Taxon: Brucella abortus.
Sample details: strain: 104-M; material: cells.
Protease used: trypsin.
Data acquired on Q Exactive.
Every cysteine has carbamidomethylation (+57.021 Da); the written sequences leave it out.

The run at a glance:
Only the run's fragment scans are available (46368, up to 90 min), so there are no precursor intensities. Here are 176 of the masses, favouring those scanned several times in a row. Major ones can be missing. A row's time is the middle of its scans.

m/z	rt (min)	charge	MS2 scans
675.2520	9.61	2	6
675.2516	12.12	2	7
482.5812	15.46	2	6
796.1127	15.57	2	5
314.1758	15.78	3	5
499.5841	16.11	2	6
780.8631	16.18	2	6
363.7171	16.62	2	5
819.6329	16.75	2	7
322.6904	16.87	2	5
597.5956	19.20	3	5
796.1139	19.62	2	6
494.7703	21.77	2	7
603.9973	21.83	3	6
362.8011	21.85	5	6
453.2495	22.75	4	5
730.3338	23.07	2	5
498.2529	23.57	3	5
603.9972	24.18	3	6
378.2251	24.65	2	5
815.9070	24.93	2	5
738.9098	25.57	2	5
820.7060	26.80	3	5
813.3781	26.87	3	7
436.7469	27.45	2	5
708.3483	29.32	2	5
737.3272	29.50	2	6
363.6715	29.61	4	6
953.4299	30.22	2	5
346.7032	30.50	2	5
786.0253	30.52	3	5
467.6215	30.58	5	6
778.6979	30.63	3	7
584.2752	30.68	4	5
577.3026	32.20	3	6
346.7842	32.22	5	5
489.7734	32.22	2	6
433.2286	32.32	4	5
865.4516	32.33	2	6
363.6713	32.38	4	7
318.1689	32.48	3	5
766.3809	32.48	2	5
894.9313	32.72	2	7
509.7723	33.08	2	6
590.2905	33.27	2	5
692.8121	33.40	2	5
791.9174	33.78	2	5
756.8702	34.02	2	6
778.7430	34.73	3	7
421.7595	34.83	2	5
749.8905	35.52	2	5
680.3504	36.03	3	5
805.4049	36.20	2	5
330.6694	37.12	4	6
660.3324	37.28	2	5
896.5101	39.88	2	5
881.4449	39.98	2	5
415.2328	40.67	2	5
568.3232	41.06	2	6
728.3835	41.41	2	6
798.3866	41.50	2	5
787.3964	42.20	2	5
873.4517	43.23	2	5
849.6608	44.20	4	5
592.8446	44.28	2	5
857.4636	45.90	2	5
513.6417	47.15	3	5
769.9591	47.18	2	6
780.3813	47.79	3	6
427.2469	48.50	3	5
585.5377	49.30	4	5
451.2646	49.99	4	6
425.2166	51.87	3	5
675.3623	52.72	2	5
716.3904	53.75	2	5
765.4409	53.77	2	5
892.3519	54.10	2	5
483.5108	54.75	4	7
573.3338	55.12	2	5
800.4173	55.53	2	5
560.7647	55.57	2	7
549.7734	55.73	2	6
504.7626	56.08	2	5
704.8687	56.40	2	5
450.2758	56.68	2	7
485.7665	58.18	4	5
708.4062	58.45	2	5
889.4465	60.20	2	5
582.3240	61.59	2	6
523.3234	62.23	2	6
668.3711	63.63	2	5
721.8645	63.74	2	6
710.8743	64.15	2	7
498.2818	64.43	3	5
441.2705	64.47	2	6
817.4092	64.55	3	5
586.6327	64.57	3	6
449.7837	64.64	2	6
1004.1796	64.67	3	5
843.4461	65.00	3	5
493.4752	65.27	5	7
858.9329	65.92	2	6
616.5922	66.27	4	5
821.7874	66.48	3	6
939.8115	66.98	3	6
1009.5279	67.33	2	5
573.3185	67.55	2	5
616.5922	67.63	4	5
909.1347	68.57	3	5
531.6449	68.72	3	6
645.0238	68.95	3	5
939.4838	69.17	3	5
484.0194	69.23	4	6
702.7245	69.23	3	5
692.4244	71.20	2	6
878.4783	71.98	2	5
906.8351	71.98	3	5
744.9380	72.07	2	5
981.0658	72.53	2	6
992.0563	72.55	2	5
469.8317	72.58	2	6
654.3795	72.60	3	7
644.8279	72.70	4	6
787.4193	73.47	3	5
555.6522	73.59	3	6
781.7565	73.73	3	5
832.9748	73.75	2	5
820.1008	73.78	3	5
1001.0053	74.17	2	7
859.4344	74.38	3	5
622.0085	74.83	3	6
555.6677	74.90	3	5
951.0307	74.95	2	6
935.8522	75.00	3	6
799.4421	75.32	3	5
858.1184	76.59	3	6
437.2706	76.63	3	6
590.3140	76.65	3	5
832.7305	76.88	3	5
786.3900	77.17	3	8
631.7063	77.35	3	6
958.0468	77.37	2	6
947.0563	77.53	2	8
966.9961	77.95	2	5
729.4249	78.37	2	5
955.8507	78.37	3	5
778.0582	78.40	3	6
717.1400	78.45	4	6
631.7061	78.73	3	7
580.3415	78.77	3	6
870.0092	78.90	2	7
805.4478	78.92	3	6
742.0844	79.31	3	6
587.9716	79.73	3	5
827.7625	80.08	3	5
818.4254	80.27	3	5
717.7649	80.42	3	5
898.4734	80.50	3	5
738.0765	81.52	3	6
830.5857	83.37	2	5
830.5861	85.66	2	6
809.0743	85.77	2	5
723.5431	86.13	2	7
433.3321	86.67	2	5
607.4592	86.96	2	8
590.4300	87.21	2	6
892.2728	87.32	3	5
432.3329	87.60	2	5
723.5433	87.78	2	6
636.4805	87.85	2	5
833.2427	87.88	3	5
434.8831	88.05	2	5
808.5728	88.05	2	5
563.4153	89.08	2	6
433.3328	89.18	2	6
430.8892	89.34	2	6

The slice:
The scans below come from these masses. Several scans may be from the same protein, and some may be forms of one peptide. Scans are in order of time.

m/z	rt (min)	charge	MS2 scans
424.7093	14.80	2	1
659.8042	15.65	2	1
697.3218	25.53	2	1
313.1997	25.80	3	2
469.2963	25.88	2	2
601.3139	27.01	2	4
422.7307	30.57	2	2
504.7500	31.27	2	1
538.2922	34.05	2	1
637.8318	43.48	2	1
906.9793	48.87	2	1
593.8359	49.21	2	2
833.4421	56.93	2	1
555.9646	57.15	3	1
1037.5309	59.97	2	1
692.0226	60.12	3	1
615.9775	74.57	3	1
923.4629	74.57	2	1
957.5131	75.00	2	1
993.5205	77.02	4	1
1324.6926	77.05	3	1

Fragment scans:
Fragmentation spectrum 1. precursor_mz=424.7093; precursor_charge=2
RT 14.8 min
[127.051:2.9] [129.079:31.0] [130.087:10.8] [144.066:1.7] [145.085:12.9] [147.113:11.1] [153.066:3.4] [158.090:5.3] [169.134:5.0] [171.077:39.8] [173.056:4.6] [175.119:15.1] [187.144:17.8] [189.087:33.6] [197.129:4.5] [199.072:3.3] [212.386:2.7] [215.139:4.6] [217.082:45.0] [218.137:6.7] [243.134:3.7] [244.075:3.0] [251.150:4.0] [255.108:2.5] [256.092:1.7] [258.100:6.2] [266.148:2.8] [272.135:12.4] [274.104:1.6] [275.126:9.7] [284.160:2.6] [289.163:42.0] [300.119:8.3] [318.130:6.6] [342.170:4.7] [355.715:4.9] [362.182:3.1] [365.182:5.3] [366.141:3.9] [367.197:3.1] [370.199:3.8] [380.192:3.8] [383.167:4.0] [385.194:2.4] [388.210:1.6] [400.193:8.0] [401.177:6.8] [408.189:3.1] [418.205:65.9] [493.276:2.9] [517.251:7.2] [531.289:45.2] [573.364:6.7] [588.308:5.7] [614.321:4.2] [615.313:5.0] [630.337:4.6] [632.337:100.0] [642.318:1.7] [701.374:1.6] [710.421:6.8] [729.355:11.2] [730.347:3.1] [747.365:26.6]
What it could be:
1. TDTIENR, probability 0.99
Interpreted peaks: 175.119 y1, 289.163 y2, 418.205 y3, 531.289 y4, 266.148 y4^2+, 632.337 y5, 747.365 y6, 217.082 b2, 318.130 b3, 158.090 y1-NH3, 272.135 y2-NH3, 400.193 y3-H2O, 401.177 y3-NH3, 614.321 y5-H2O, 615.313 y5-NH3, 729.355 y6-H2O, 365.182 y6-H2O^2+, 199.072 b2-H2O, 300.119 b3-H2O, 189.087 a2, 187.144 int TI-CO, 197.129 int TI-H2O, 215.139 int TI, 243.134 int IE
Looks chimeric with: HHLELAK, charge 2, m/z 424.24; its peaks: 147.113 y1, 275.126 b2, 388.210 b3, 517.251 b4, 573.364 y5, 630.337 b5, 701.374 b6, 710.421 y6

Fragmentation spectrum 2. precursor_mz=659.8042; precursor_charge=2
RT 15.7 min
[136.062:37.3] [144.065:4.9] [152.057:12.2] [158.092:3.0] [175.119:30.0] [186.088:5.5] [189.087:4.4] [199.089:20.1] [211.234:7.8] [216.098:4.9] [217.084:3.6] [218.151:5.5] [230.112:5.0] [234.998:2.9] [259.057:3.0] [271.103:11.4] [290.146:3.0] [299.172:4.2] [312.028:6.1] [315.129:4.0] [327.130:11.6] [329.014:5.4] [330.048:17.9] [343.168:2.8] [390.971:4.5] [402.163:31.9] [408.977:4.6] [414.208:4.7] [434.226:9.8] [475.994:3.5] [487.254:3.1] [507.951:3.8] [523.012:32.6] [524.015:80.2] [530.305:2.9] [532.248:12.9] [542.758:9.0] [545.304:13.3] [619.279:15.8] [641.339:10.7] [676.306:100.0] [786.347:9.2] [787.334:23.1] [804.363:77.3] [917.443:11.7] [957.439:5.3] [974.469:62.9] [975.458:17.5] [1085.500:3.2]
What it could be:
1. DTQGLQGSGNADR, probability 0.99
Interpreted peaks: 175.119 y1, 290.146 y2, 532.248 y5, 619.279 y6, 676.306 y7, 804.363 y8, 917.443 y9, 974.469 y10, 217.084 b2, 402.163 b4, 158.092 y1-NH3, 343.168 y3-H2O, 786.347 y8-H2O, 787.334 y8-NH3, 957.439 y10-NH3, 1085.500 y11-NH3, 542.758 y11-H2O^2+, 327.130 b3-H2O, 189.087 a2, 186.088 int QG, 230.112 int TQ, 299.172 int QGL

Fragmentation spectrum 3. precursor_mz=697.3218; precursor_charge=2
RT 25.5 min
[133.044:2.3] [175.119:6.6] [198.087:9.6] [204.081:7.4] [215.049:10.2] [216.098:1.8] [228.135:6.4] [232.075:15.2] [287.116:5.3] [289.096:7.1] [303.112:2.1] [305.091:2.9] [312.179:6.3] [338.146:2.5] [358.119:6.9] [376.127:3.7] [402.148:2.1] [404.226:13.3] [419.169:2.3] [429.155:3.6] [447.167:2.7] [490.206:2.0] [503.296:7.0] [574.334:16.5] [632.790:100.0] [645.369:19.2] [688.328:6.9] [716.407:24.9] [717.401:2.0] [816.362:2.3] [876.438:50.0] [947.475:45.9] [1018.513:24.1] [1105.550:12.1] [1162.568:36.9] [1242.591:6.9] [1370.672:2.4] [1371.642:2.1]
What it could be:
1. ACGSAACAAAVSAAR, probability 0.99
Interpreted peaks: 175.119 y1, 404.226 y4, 503.296 y5, 574.334 y6, 645.369 y7, 716.407 y8, 876.438 y9, 947.475 y10, 1018.513 y11, 1105.550 y12, 1162.568 y13, 232.075 b2, 289.096 b3, 376.127 b4, 447.167 b5, 358.119 b4-H2O, 429.155 b5-H2O, 204.081 a2, 419.169 a5, 198.087 int GSA-H2O, 216.098 int GSA, 303.112 int AAC, 305.091 int CGS, 133.044 imm C(cam)

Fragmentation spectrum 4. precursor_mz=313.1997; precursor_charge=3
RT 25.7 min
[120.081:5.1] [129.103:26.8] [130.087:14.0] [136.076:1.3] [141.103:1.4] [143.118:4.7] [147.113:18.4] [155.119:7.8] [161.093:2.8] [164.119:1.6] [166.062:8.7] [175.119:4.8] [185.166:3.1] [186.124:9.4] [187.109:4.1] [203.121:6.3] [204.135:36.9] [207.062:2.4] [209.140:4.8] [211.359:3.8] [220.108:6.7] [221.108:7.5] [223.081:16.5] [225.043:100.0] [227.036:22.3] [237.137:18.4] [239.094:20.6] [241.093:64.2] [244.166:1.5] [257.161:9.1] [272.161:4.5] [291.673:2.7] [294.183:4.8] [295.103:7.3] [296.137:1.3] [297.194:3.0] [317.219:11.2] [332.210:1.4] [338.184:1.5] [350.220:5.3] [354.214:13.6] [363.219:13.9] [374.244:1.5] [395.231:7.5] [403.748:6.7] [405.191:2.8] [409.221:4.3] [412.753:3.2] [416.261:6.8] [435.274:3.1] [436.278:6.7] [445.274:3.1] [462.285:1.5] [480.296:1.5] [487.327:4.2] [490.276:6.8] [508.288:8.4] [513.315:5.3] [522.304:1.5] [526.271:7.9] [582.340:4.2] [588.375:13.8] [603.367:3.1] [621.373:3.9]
What it could be:
1. LVHTGLIGK, probability 0.99
Interpreted peaks: 147.113 y1, 204.135 y2, 317.219 y3, 487.327 y5, 244.166 y5^2+, 588.375 y6, 363.219 y7^2+, 412.753 y8^2+, 350.220 b3, 508.288 b5, 621.373 b6, 129.103 y1-H2O, 130.087 y1-NH3, 186.124 y2-H2O, 187.109 y2-NH3, 354.214 y7-H2O^2+, 403.748 y8-H2O^2+, 332.210 b3-H2O, 490.276 b5-H2O, 603.367 b6-H2O, 185.166 a2, 480.296 a5, 272.161 int TGL, 296.137 int HTG, 338.184 int VHT, 409.221 int HTGL

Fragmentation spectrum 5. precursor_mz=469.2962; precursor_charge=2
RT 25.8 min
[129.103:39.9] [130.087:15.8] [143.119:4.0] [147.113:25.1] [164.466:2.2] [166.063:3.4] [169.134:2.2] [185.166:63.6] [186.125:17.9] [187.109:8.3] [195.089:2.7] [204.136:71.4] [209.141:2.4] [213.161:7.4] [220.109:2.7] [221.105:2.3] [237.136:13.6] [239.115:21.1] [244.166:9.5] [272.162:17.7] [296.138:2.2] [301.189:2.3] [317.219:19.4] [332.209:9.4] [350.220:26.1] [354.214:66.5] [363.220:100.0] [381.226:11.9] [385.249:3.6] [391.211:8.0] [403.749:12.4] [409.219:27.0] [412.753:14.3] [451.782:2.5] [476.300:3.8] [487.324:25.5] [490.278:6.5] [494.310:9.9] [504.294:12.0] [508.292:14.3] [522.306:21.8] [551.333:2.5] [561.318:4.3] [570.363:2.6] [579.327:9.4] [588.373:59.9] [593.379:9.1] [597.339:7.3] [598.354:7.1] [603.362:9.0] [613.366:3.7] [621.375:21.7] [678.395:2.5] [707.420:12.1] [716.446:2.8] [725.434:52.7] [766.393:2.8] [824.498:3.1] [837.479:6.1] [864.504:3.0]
The same neutral mass as scan 4, at another charge and at about the same time. The peaks in common include that scan's y1, y2, y3, y5, y5^2+, y6, y7^2+ and y8^2+.
What it could be:
1. LVHTGLIGK, probability 0.99
Interpreted peaks: 147.113 y1, 204.136 y2, 317.219 y3, 487.324 y5, 244.166 y5^2+, 588.373 y6, 725.434 y7, 363.220 y7^2+, 824.498 y8, 412.753 y8^2+, 213.161 b2, 350.220 b3, 508.292 b5, 621.375 b6, 129.103 y1-H2O, 130.087 y1-NH3, 186.125 y2-H2O, 187.109 y2-NH3, 570.363 y6-H2O, 707.420 y7-H2O, 354.214 y7-H2O^2+, 403.749 y8-H2O^2+, 332.209 b3-H2O, 490.278 b5-H2O, 603.362 b6-H2O, 716.446 b7-H2O, 185.166 a2, 593.379 a6, 209.141 int VH-CO, 221.105 int HT-H2O, 237.136 int VH, 239.115 int HT, 272.162 int TGL, 296.138 int HTG, 409.219 int HTGL

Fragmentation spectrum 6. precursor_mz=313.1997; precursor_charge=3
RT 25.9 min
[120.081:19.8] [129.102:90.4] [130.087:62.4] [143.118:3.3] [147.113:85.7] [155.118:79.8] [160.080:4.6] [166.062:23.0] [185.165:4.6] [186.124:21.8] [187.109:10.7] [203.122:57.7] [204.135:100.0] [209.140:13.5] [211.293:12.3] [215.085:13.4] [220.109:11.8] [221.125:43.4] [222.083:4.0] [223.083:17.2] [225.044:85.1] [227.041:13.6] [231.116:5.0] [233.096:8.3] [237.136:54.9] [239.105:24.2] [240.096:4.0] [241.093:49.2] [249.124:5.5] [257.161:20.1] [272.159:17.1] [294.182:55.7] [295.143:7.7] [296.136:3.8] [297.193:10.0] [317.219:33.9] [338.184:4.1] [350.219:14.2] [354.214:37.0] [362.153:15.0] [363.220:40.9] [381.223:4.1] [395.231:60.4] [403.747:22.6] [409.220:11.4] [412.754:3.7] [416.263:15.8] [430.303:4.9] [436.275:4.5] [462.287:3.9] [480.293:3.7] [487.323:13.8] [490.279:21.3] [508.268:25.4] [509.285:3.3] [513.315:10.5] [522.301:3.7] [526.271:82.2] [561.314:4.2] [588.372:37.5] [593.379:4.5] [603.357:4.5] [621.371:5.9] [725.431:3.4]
The same precursor as scan 4 and at about the same time. Recurring here: that scan's b6, y1, y2, y3, y5, y6, y7^2+ and y8^2+.
What it could be:
1. LVHTGLIGK, probability 0.99
Interpreted peaks: 147.113 y1, 204.135 y2, 317.219 y3, 430.303 y4, 487.323 y5, 588.372 y6, 725.431 y7, 363.220 y7^2+, 412.754 y8^2+, 350.219 b3, 621.371 b6, 129.102 y1-H2O, 130.087 y1-NH3, 186.124 y2-H2O, 187.109 y2-NH3, 354.214 y7-H2O^2+, 403.747 y8-H2O^2+, 490.279 b5-H2O, 603.357 b6-H2O, 185.165 a2, 593.379 a6, 272.159 int TGL, 296.136 int HTG, 338.184 int VHT, 409.220 int HTGL

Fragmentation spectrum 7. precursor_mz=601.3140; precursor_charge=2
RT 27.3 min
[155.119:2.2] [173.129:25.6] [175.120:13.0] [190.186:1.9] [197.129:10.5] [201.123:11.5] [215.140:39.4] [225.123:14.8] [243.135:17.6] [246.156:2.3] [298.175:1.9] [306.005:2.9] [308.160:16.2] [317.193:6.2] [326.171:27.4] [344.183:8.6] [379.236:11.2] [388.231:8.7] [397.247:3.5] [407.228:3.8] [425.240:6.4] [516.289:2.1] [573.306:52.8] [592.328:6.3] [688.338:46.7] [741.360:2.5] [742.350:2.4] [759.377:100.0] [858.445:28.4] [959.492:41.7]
What it could be:
1. ELTVADGQAAAR, probability 0.99
Interpreted peaks: 175.120 y1, 246.156 y2, 317.193 y3, 388.231 y4, 516.289 y5, 573.306 y6, 688.338 y7, 759.377 y8, 858.445 y9, 959.492 y10, 243.135 b2, 344.183 b3, 741.360 y8-H2O, 742.350 y8-NH3, 225.123 b2-H2O, 326.171 b3-H2O, 425.240 b4-H2O, 215.140 a2, 173.129 int TV-CO, 201.123 int TV

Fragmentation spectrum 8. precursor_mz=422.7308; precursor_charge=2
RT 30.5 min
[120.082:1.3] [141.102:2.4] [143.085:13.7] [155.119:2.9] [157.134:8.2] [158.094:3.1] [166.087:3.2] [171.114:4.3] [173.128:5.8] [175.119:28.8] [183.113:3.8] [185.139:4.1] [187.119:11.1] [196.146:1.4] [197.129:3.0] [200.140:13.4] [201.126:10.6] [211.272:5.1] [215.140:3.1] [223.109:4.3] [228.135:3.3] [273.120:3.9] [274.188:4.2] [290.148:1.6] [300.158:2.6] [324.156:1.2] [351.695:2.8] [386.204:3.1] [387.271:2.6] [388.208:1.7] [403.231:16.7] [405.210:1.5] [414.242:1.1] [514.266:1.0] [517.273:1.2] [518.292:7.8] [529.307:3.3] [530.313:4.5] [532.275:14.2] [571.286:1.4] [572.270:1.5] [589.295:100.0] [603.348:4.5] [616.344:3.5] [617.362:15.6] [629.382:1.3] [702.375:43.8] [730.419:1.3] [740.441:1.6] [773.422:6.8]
What it could be:
1. AALGELDR, probability 0.99
Interpreted peaks: 175.119 y1, 290.148 y2, 403.231 y3, 532.275 y4, 589.295 y5, 702.375 y6, 351.695 y6^2+, 773.422 y7, 158.094 y1-NH3, 273.120 y2-NH3, 386.204 y3-NH3, 514.266 y4-H2O, 571.286 y5-H2O, 572.270 y5-NH3, 171.114 int LG, 300.158 int LGE

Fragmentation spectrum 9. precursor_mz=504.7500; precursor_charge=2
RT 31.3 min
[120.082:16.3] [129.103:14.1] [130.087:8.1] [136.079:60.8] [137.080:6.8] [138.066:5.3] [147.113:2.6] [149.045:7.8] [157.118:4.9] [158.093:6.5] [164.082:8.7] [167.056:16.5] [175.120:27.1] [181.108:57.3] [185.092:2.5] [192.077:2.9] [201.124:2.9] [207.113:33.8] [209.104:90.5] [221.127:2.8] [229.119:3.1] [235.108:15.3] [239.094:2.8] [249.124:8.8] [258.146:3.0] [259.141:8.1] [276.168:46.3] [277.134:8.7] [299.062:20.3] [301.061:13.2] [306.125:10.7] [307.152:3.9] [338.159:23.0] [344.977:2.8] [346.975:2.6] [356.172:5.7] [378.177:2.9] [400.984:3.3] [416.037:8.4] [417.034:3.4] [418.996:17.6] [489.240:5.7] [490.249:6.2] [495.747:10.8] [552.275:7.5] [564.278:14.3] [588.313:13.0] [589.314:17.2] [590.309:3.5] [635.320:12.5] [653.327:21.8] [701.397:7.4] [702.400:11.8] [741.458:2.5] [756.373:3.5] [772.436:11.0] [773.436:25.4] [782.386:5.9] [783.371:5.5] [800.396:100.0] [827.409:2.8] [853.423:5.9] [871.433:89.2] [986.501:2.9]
What it could be:
1. HAFTFETR, probability 0.99
Interpreted peaks: 175.120 y1, 276.168 y2, 552.275 y4, 653.327 y5, 800.396 y6, 871.433 y7, 209.104 b2, 356.172 b3, 158.093 y1-NH3, 259.141 y2-NH3, 635.320 y5-H2O, 782.386 y6-H2O, 783.371 y6-NH3, 853.423 y7-H2O, 338.159 b3-H2O, 181.108 a2, 495.747 parent-H2O^2+, 221.127 int FT-CO, 249.124 int FT, 120.082 imm F

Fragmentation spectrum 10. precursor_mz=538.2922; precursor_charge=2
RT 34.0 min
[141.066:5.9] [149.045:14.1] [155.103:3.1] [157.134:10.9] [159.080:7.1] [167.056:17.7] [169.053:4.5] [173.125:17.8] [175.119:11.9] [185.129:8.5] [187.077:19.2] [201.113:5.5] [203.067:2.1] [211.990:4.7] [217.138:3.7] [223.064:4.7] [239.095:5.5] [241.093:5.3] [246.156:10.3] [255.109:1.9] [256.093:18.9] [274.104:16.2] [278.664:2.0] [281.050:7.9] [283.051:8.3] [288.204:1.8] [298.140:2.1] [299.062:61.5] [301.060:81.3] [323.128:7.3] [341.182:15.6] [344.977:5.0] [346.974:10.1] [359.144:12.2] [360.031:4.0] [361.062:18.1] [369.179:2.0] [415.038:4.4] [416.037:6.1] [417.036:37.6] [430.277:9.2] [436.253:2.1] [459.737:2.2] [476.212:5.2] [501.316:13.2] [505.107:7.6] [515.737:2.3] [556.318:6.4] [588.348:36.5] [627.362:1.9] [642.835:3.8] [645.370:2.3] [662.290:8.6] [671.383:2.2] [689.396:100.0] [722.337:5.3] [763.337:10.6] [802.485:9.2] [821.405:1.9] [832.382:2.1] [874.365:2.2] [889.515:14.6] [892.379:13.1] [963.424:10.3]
What it could be:
1. ADSITSAAAIR, probability 0.99
Interpreted peaks: 175.119 y1, 288.204 y2, 430.277 y4, 501.316 y5, 588.348 y6, 689.396 y7, 802.485 y8, 889.515 y9, 274.104 b3, 671.383 y7-H2O, 436.253 y9-H2O^2+, 256.093 b3-H2O, 369.179 b4-H2O
Looks chimeric with: LAETWDDAR, charge 2, m/z 538.76; its peaks: 185.129 b2, 246.156 y2, 476.212 y4, 662.290 y5, 763.337 y6, 892.379 y7, 963.424 y8

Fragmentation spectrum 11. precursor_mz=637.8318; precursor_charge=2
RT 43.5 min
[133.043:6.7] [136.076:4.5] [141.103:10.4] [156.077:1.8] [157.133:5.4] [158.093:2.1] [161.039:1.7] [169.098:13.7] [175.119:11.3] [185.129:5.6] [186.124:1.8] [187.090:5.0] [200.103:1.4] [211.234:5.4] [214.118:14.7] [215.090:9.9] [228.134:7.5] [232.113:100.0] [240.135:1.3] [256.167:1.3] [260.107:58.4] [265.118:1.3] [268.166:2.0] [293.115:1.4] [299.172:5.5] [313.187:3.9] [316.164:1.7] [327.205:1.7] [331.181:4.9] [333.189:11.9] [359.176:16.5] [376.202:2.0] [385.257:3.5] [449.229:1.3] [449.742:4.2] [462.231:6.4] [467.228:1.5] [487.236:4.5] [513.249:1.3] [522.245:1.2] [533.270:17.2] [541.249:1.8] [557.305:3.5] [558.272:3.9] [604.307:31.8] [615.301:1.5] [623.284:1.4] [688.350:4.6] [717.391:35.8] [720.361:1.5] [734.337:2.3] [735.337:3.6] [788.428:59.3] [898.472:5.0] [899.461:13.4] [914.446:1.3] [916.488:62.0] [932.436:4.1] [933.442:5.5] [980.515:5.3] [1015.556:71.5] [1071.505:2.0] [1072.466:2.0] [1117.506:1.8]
What it could be:
1. CVVQALAAETGR, probability 0.99
Interpreted peaks: 175.119 y1, 333.189 y3, 462.231 y4, 533.270 y5, 604.307 y6, 717.391 y7, 788.428 y8, 916.488 y9, 1015.556 y10, 260.107 b2, 359.176 b3, 487.236 b4, 558.272 b5, 158.093 y1-NH3, 316.164 y3-NH3, 898.472 y9-H2O, 899.461 y9-NH3, 449.742 y9-H2O^2+, 541.249 b5-NH3, 133.043 a1, 232.113 a2, 331.181 a3, 157.133 int AL-CO, 185.129 int AL, 200.103 int QA, 228.134 int VQ, 256.167 int ALA, 299.172 int VQA, 313.187 int QAL, 327.205 int VVQ

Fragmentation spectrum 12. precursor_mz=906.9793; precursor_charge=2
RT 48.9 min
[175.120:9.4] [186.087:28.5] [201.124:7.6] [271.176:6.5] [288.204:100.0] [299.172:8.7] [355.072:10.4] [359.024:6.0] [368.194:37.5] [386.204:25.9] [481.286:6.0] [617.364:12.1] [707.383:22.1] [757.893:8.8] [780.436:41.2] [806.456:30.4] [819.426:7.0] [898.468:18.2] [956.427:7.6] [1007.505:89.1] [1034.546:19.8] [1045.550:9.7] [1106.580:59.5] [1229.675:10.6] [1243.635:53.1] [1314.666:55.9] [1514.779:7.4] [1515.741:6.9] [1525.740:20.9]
What it could be:
1. ANISIAHVTSSDTIDLR, probability 0.99
Interpreted peaks: 175.120 y1, 288.204 y2, 617.364 y5, 819.426 y7, 1007.505 y9, 1106.580 y10, 1243.635 y11, 1314.666 y12, 1514.779 y14, 757.893 y14^2+, 186.087 b2, 299.172 b3, 386.204 b4, 707.383 b7, 806.456 b8, 1525.740 b15, 368.194 b4-H2O, 481.286 b5-H2O, 271.176 a3, 898.468 parent-NH3^2+, 201.124 int IS
Looks chimeric with: WLEGVIAHQPPPAVSGR, charge 2, m/z 907.49; its peaks: 780.436 y8, 1034.546 b9, 1045.550 y10, 1229.675 y12

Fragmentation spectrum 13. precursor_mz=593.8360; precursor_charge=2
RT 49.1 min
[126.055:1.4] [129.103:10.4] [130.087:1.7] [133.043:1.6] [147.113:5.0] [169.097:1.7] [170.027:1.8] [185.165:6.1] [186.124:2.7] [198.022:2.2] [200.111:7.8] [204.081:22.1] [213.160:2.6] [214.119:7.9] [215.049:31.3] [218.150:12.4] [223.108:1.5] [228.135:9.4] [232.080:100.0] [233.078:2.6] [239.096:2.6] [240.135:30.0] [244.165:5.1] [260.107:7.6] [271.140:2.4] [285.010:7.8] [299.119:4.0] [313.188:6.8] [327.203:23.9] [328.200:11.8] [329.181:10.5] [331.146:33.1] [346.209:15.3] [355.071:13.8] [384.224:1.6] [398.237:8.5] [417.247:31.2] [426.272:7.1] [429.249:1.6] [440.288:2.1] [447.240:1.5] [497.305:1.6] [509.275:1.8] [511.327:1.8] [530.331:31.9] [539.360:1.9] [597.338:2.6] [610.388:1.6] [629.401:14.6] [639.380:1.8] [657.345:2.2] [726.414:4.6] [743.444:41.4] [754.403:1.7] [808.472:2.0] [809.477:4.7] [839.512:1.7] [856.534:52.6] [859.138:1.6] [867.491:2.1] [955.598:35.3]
What it could be:
1. ACVINVLAQAK, probability 0.99
Interpreted peaks: 147.113 y1, 218.150 y2, 346.209 y3, 417.247 y4, 530.331 y5, 629.401 y6, 743.444 y7, 856.534 y8, 955.598 y9, 331.146 b3, 657.345 b6, 129.103 y1-H2O, 130.087 y1-NH3, 328.200 y3-H2O, 329.181 y3-NH3, 726.414 y7-NH3, 839.512 y8-NH3, 204.081 a2, 185.165 int VI-CO, 186.124 int NV-CO, 213.160 int VI, 214.119 int NV, 228.135 int IN, 260.107 int CV, 271.140 int AQA, 313.188 int LAQ, 327.203 int VIN, 384.224 int LAQA, 426.272 int VINV, 440.288 int INVL, 133.043 imm C(cam)

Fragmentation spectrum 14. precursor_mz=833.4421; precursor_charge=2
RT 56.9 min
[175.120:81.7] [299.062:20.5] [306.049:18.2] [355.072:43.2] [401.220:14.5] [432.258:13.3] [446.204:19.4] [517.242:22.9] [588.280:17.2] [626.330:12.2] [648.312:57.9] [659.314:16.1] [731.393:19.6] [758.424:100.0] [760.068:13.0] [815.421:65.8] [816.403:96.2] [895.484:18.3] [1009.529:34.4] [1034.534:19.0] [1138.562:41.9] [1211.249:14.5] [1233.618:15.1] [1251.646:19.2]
What it could be:
1. FGPLLENHPIFPER, probability 0.99
Interpreted peaks: 175.120 y1, 401.220 y3, 758.424 y6, 895.484 y7, 1009.529 y8, 1138.562 y9, 1251.646 y10, 626.330 y10^2+, 731.393 y12^2+

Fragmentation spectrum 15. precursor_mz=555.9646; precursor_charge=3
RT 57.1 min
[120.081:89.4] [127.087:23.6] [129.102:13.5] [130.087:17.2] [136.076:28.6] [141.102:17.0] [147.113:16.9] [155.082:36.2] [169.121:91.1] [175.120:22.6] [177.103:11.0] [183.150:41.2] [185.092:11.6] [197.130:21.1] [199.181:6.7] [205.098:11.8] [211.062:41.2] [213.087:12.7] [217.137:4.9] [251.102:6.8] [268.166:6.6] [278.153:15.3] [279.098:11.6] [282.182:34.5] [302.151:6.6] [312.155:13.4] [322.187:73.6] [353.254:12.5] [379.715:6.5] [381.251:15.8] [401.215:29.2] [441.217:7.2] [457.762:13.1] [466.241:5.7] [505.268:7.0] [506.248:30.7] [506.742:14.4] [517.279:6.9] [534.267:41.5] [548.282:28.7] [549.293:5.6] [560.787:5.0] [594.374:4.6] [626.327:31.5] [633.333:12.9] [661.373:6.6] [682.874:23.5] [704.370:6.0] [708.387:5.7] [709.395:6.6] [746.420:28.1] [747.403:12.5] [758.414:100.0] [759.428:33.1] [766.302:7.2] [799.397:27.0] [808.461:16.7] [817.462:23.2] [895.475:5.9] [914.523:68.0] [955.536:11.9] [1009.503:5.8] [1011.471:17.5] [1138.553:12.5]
The same neutral mass as scan 14, at another charge and at about the same time. The peaks in common include scan 14's y1, y3, y6, y7, y9 and y10^2+.
What it could be:
1. FGPLLENHPIFPER, probability 0.99
Interpreted peaks: 175.120 y1, 401.215 y3, 548.282 y4, 661.373 y5, 758.414 y6, 379.715 y6^2+, 895.475 y7, 1009.503 y8, 505.268 y8^2+, 1138.553 y9, 626.327 y10^2+, 682.874 y11^2+, 205.098 b2, 302.151 b3, 633.333 b11^2+, 322.187 y5-H2O^2+, 560.787 y9-H2O^2+, 177.103 a2, 268.166 int GPL, 381.251 int GPLL, 704.370 int PLLENH, 120.081 imm F

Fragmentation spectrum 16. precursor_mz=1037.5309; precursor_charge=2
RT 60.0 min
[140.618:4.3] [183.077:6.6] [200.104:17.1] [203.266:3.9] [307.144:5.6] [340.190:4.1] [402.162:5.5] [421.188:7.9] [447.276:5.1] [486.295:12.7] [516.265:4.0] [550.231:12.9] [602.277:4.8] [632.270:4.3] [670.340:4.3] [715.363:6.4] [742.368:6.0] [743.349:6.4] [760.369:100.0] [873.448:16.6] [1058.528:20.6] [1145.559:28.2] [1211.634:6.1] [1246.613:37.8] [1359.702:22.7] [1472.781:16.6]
What it could be:
1. AQSDSLLLTSGQLPLENCK, probability 0.99
Interpreted peaks: 307.144 y2, 421.188 y3, 550.231 y4, 760.369 y6, 873.448 y7, 1058.528 y9, 1145.559 y10, 1246.613 y11, 1359.702 y12, 1472.781 y13, 200.104 b2, 402.162 b4, 602.277 b6, 715.363 b7, 743.349 y6-NH3, 183.077 b2-NH3, 340.190 int PLE

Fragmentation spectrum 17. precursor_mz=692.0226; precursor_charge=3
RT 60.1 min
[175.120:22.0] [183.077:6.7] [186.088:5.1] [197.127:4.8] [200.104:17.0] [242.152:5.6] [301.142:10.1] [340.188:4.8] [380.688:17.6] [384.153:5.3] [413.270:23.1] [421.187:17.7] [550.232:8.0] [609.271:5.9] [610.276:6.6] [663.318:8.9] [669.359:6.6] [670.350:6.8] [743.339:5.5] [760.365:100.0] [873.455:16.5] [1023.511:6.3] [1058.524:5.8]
The same neutral mass as scan 16, in a different charge state and at about the same time. The peaks in common include that scan's b2, y3, y4, y6, y7 and y9.
What it could be:
1. AQSDSLLLTSGQLPLENCK, probability 0.90
Interpreted peaks: 421.187 y3, 550.232 y4, 663.318 y5, 760.365 y6, 380.688 y6^2+, 873.455 y7, 1058.524 y9, 200.104 b2, 743.339 y6-NH3, 183.077 b2-NH3, 384.153 b4-H2O, 186.088 int GQ, 242.152 int QL, 340.188 int PLE

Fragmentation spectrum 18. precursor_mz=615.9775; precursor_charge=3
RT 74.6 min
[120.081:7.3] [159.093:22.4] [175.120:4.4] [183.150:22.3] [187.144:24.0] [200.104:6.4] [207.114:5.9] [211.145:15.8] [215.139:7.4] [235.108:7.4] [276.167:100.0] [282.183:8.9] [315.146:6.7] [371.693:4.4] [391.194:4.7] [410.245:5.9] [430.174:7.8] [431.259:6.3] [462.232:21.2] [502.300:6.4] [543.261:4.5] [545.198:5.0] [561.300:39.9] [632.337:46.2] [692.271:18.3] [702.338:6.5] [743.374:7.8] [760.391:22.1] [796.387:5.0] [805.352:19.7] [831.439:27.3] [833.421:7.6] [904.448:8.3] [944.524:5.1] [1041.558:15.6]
What it could be:
1. FDWQDIPLAQAVADTR, probability 0.99
Interpreted peaks: 175.120 y1, 276.167 y2, 391.194 y3, 462.232 y4, 561.300 y5, 632.337 y6, 760.391 y7, 831.439 y8, 944.524 y9, 1041.558 y10, 692.271 b5, 805.352 b6, 743.374 y7-NH3, 371.693 y7-H2O^2+, 235.108 a2, 183.150 int IP-CO, 200.104 int AQ, 211.145 int IP, 282.183 int PLA, 315.146 int WQ, 430.174 int DWQ, 543.261 int WQDI, 545.198 int DWQD, 120.081 imm F, 159.093 imm W

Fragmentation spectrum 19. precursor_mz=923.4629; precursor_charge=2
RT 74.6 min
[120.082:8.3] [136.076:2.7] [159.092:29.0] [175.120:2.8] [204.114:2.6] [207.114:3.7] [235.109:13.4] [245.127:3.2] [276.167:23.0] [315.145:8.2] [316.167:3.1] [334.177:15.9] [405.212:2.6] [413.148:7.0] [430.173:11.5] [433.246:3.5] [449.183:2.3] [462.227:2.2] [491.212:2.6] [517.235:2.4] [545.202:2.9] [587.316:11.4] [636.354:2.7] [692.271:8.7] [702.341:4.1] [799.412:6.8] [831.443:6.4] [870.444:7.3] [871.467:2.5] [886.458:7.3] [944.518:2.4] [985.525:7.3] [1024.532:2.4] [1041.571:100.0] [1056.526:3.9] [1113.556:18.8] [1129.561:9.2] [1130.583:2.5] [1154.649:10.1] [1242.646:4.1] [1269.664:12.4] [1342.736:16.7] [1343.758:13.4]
Same neutral mass as scan 18, in a different charge state and at about the same time. Recurring here: that scan's b5, y1, y2, y4, y8, y9 and y10.
What it could be:
1. FDWQDIPLAQAVADTR, probability 0.99
Interpreted peaks: 175.120 y1, 276.167 y2, 462.227 y4, 831.443 y8, 944.518 y9, 1041.571 y10, 1154.649 y11, 1269.664 y12, 449.183 b3, 692.271 b5, 1024.532 y10-NH3, 235.109 a2, 315.145 int WQ, 430.173 int DWQ, 545.202 int DWQD, 120.082 imm F, 159.092 imm W

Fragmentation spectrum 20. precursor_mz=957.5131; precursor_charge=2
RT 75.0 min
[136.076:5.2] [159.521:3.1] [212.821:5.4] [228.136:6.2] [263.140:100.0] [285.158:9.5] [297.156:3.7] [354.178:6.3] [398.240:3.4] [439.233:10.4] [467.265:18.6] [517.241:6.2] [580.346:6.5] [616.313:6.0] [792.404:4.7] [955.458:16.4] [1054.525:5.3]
What it could be:
1. NLGISIPQAAAPAANYVPF, probability 0.60
2. something unlisted, probability 0.40
Interpreted peaks: 263.140 y2, 228.136 b2, 285.158 b3, 398.240 b4, 467.265 b5-H2O, 580.346 b6-H2O, 297.156 int PQA, 354.178 int PAAN, 439.233 int PQAAA, 517.241 int PAANY, 616.313 int PAANYV, 136.076 imm Y

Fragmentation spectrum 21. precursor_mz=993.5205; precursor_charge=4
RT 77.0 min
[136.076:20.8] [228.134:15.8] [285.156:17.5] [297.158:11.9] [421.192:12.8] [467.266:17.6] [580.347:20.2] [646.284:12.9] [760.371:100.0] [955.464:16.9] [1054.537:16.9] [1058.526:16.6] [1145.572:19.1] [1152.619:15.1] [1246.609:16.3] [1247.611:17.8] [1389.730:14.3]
What it could be:
1. NLGISIPQAAAPAANYVPFAQSDSLLLTSGQLPLENCK picked at isotope +2, probability 0.60
2. something unlisted, probability 0.40
Interpreted peaks: 421.192 y3, 760.371 y6, 1058.526 y9, 1145.572 y10, 1246.609 y11, 228.134 b2, 285.156 b3, 1389.730 b15, 646.284 y5-NH3, 467.266 b5-H2O, 580.347 b6-H2O, 297.158 int PQA, 136.076 imm Y, 1247.611 y11 M+1

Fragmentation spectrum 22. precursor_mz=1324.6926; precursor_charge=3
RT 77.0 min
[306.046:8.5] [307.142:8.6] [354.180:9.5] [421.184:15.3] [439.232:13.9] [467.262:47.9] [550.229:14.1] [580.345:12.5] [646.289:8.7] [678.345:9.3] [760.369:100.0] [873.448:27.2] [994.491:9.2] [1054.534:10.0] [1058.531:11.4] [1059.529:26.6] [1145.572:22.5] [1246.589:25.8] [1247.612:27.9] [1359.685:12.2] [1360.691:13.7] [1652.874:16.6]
What it could be:
1. NLGISIPQAAAPAANYVPFAQSDSLLLTSGQLPLENCK picked at isotope +3, probability 0.60
2. something unlisted, probability 0.40
Interpreted peaks: 307.142 y2, 421.184 y3, 550.229 y4, 760.369 y6, 873.448 y7, 1058.531 y9, 1145.572 y10, 1246.589 y11, 1359.685 y12, 646.289 y5-NH3, 467.262 b5-H2O, 580.345 b6-H2O, 439.232 int PQAAA, 1059.529 y9 M+1, 1360.691 y12 M+1

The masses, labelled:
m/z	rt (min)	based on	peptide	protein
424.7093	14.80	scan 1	TDTIENR	Endoribonuclease L-PSP/chorismate mutase-like domain-containing protein (Q57CX4)
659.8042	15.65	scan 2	DTQGLQGSGNADR	dapF
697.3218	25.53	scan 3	ACGSAACAAAVSAAR	dapF
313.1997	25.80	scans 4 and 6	LVHTGLIGK	Endoribonuclease L-PSP/chorismate mutase-like domain-containing protein (Q57CX4)
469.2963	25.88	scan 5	LVHTGLIGK	Endoribonuclease L-PSP/chorismate mutase-like domain-containing protein (Q57CX4)
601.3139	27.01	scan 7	ELTVADGQAAAR	Endoribonuclease L-PSP/chorismate mutase-like domain-containing protein (Q57CX4)
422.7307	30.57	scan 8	AALGELDR	Endoribonuclease L-PSP/chorismate mutase-like domain-containing protein (Q57CX4)
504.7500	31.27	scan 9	HAFTFETR	dapF
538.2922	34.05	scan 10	ADSITSAAAIR	dapF
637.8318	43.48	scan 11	CVVQALAAETGR	dapF
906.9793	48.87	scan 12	ANISIAHVTSSDTIDLR	dapF
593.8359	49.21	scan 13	ACVINVLAQAK	Endoribonuclease L-PSP/chorismate mutase-like domain-containing protein (Q57CX4)
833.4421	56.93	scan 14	FGPLLENHPIFPER	dapF
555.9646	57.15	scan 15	FGPLLENHPIFPER	dapF
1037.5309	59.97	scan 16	AQSDSLLLTSGQLPLENCK	Endoribonuclease L-PSP/chorismate mutase-like domain-containing protein (Q57CX4)
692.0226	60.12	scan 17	AQSDSLLLTSGQLPLENCK	Endoribonuclease L-PSP/chorismate mutase-like domain-containing protein (Q57CX4)
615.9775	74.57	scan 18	FDWQDIPLAQAVADTR	dapF
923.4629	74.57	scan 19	FDWQDIPLAQAVADTR	dapF
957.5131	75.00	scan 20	NLGISIPQAAAPAANYVPF (uncertain)	Endoribonuclease L-PSP/chorismate mutase-like domain-containing protein (Q57CX4), if the peptide is right
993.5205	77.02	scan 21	NLGISIPQAAAPAANYVPFAQSDSLLLTSGQLPLENCK picked at isotope +2 (uncertain)	Endoribonuclease L-PSP/chorismate mutase-like domain-containing protein (Q57CX4), if the peptide is right
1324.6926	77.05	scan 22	NLGISIPQAAAPAANYVPFAQSDSLLLTSGQLPLENCK picked at isotope +3 (uncertain)	Endoribonuclease L-PSP/chorismate mutase-like domain-containing protein (Q57CX4), if the peptide is right

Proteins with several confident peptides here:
- Scans 1, 4, 5, 6, 7, 8, 13, 16 and 17: 6 peptides of Endoribonuclease L-PSP/chorismate mutase-like domain-containing protein (BruAb1_1171, Q57CX4). These scans cover residues 2-8 and 30-88 of its 154 residues. Scans 20, 21 and 22 may belong here too.
- Scans 2, 3, 9, 10, 11, 12, 14, 15, 18 and 19: 8 peptides of Diaminopimelate epimerase (dapF, Q57AW6). These scans cover residues 26-36, 82-101, 124-139, 182-212, 223-237 and 288-300 of its 303 residues.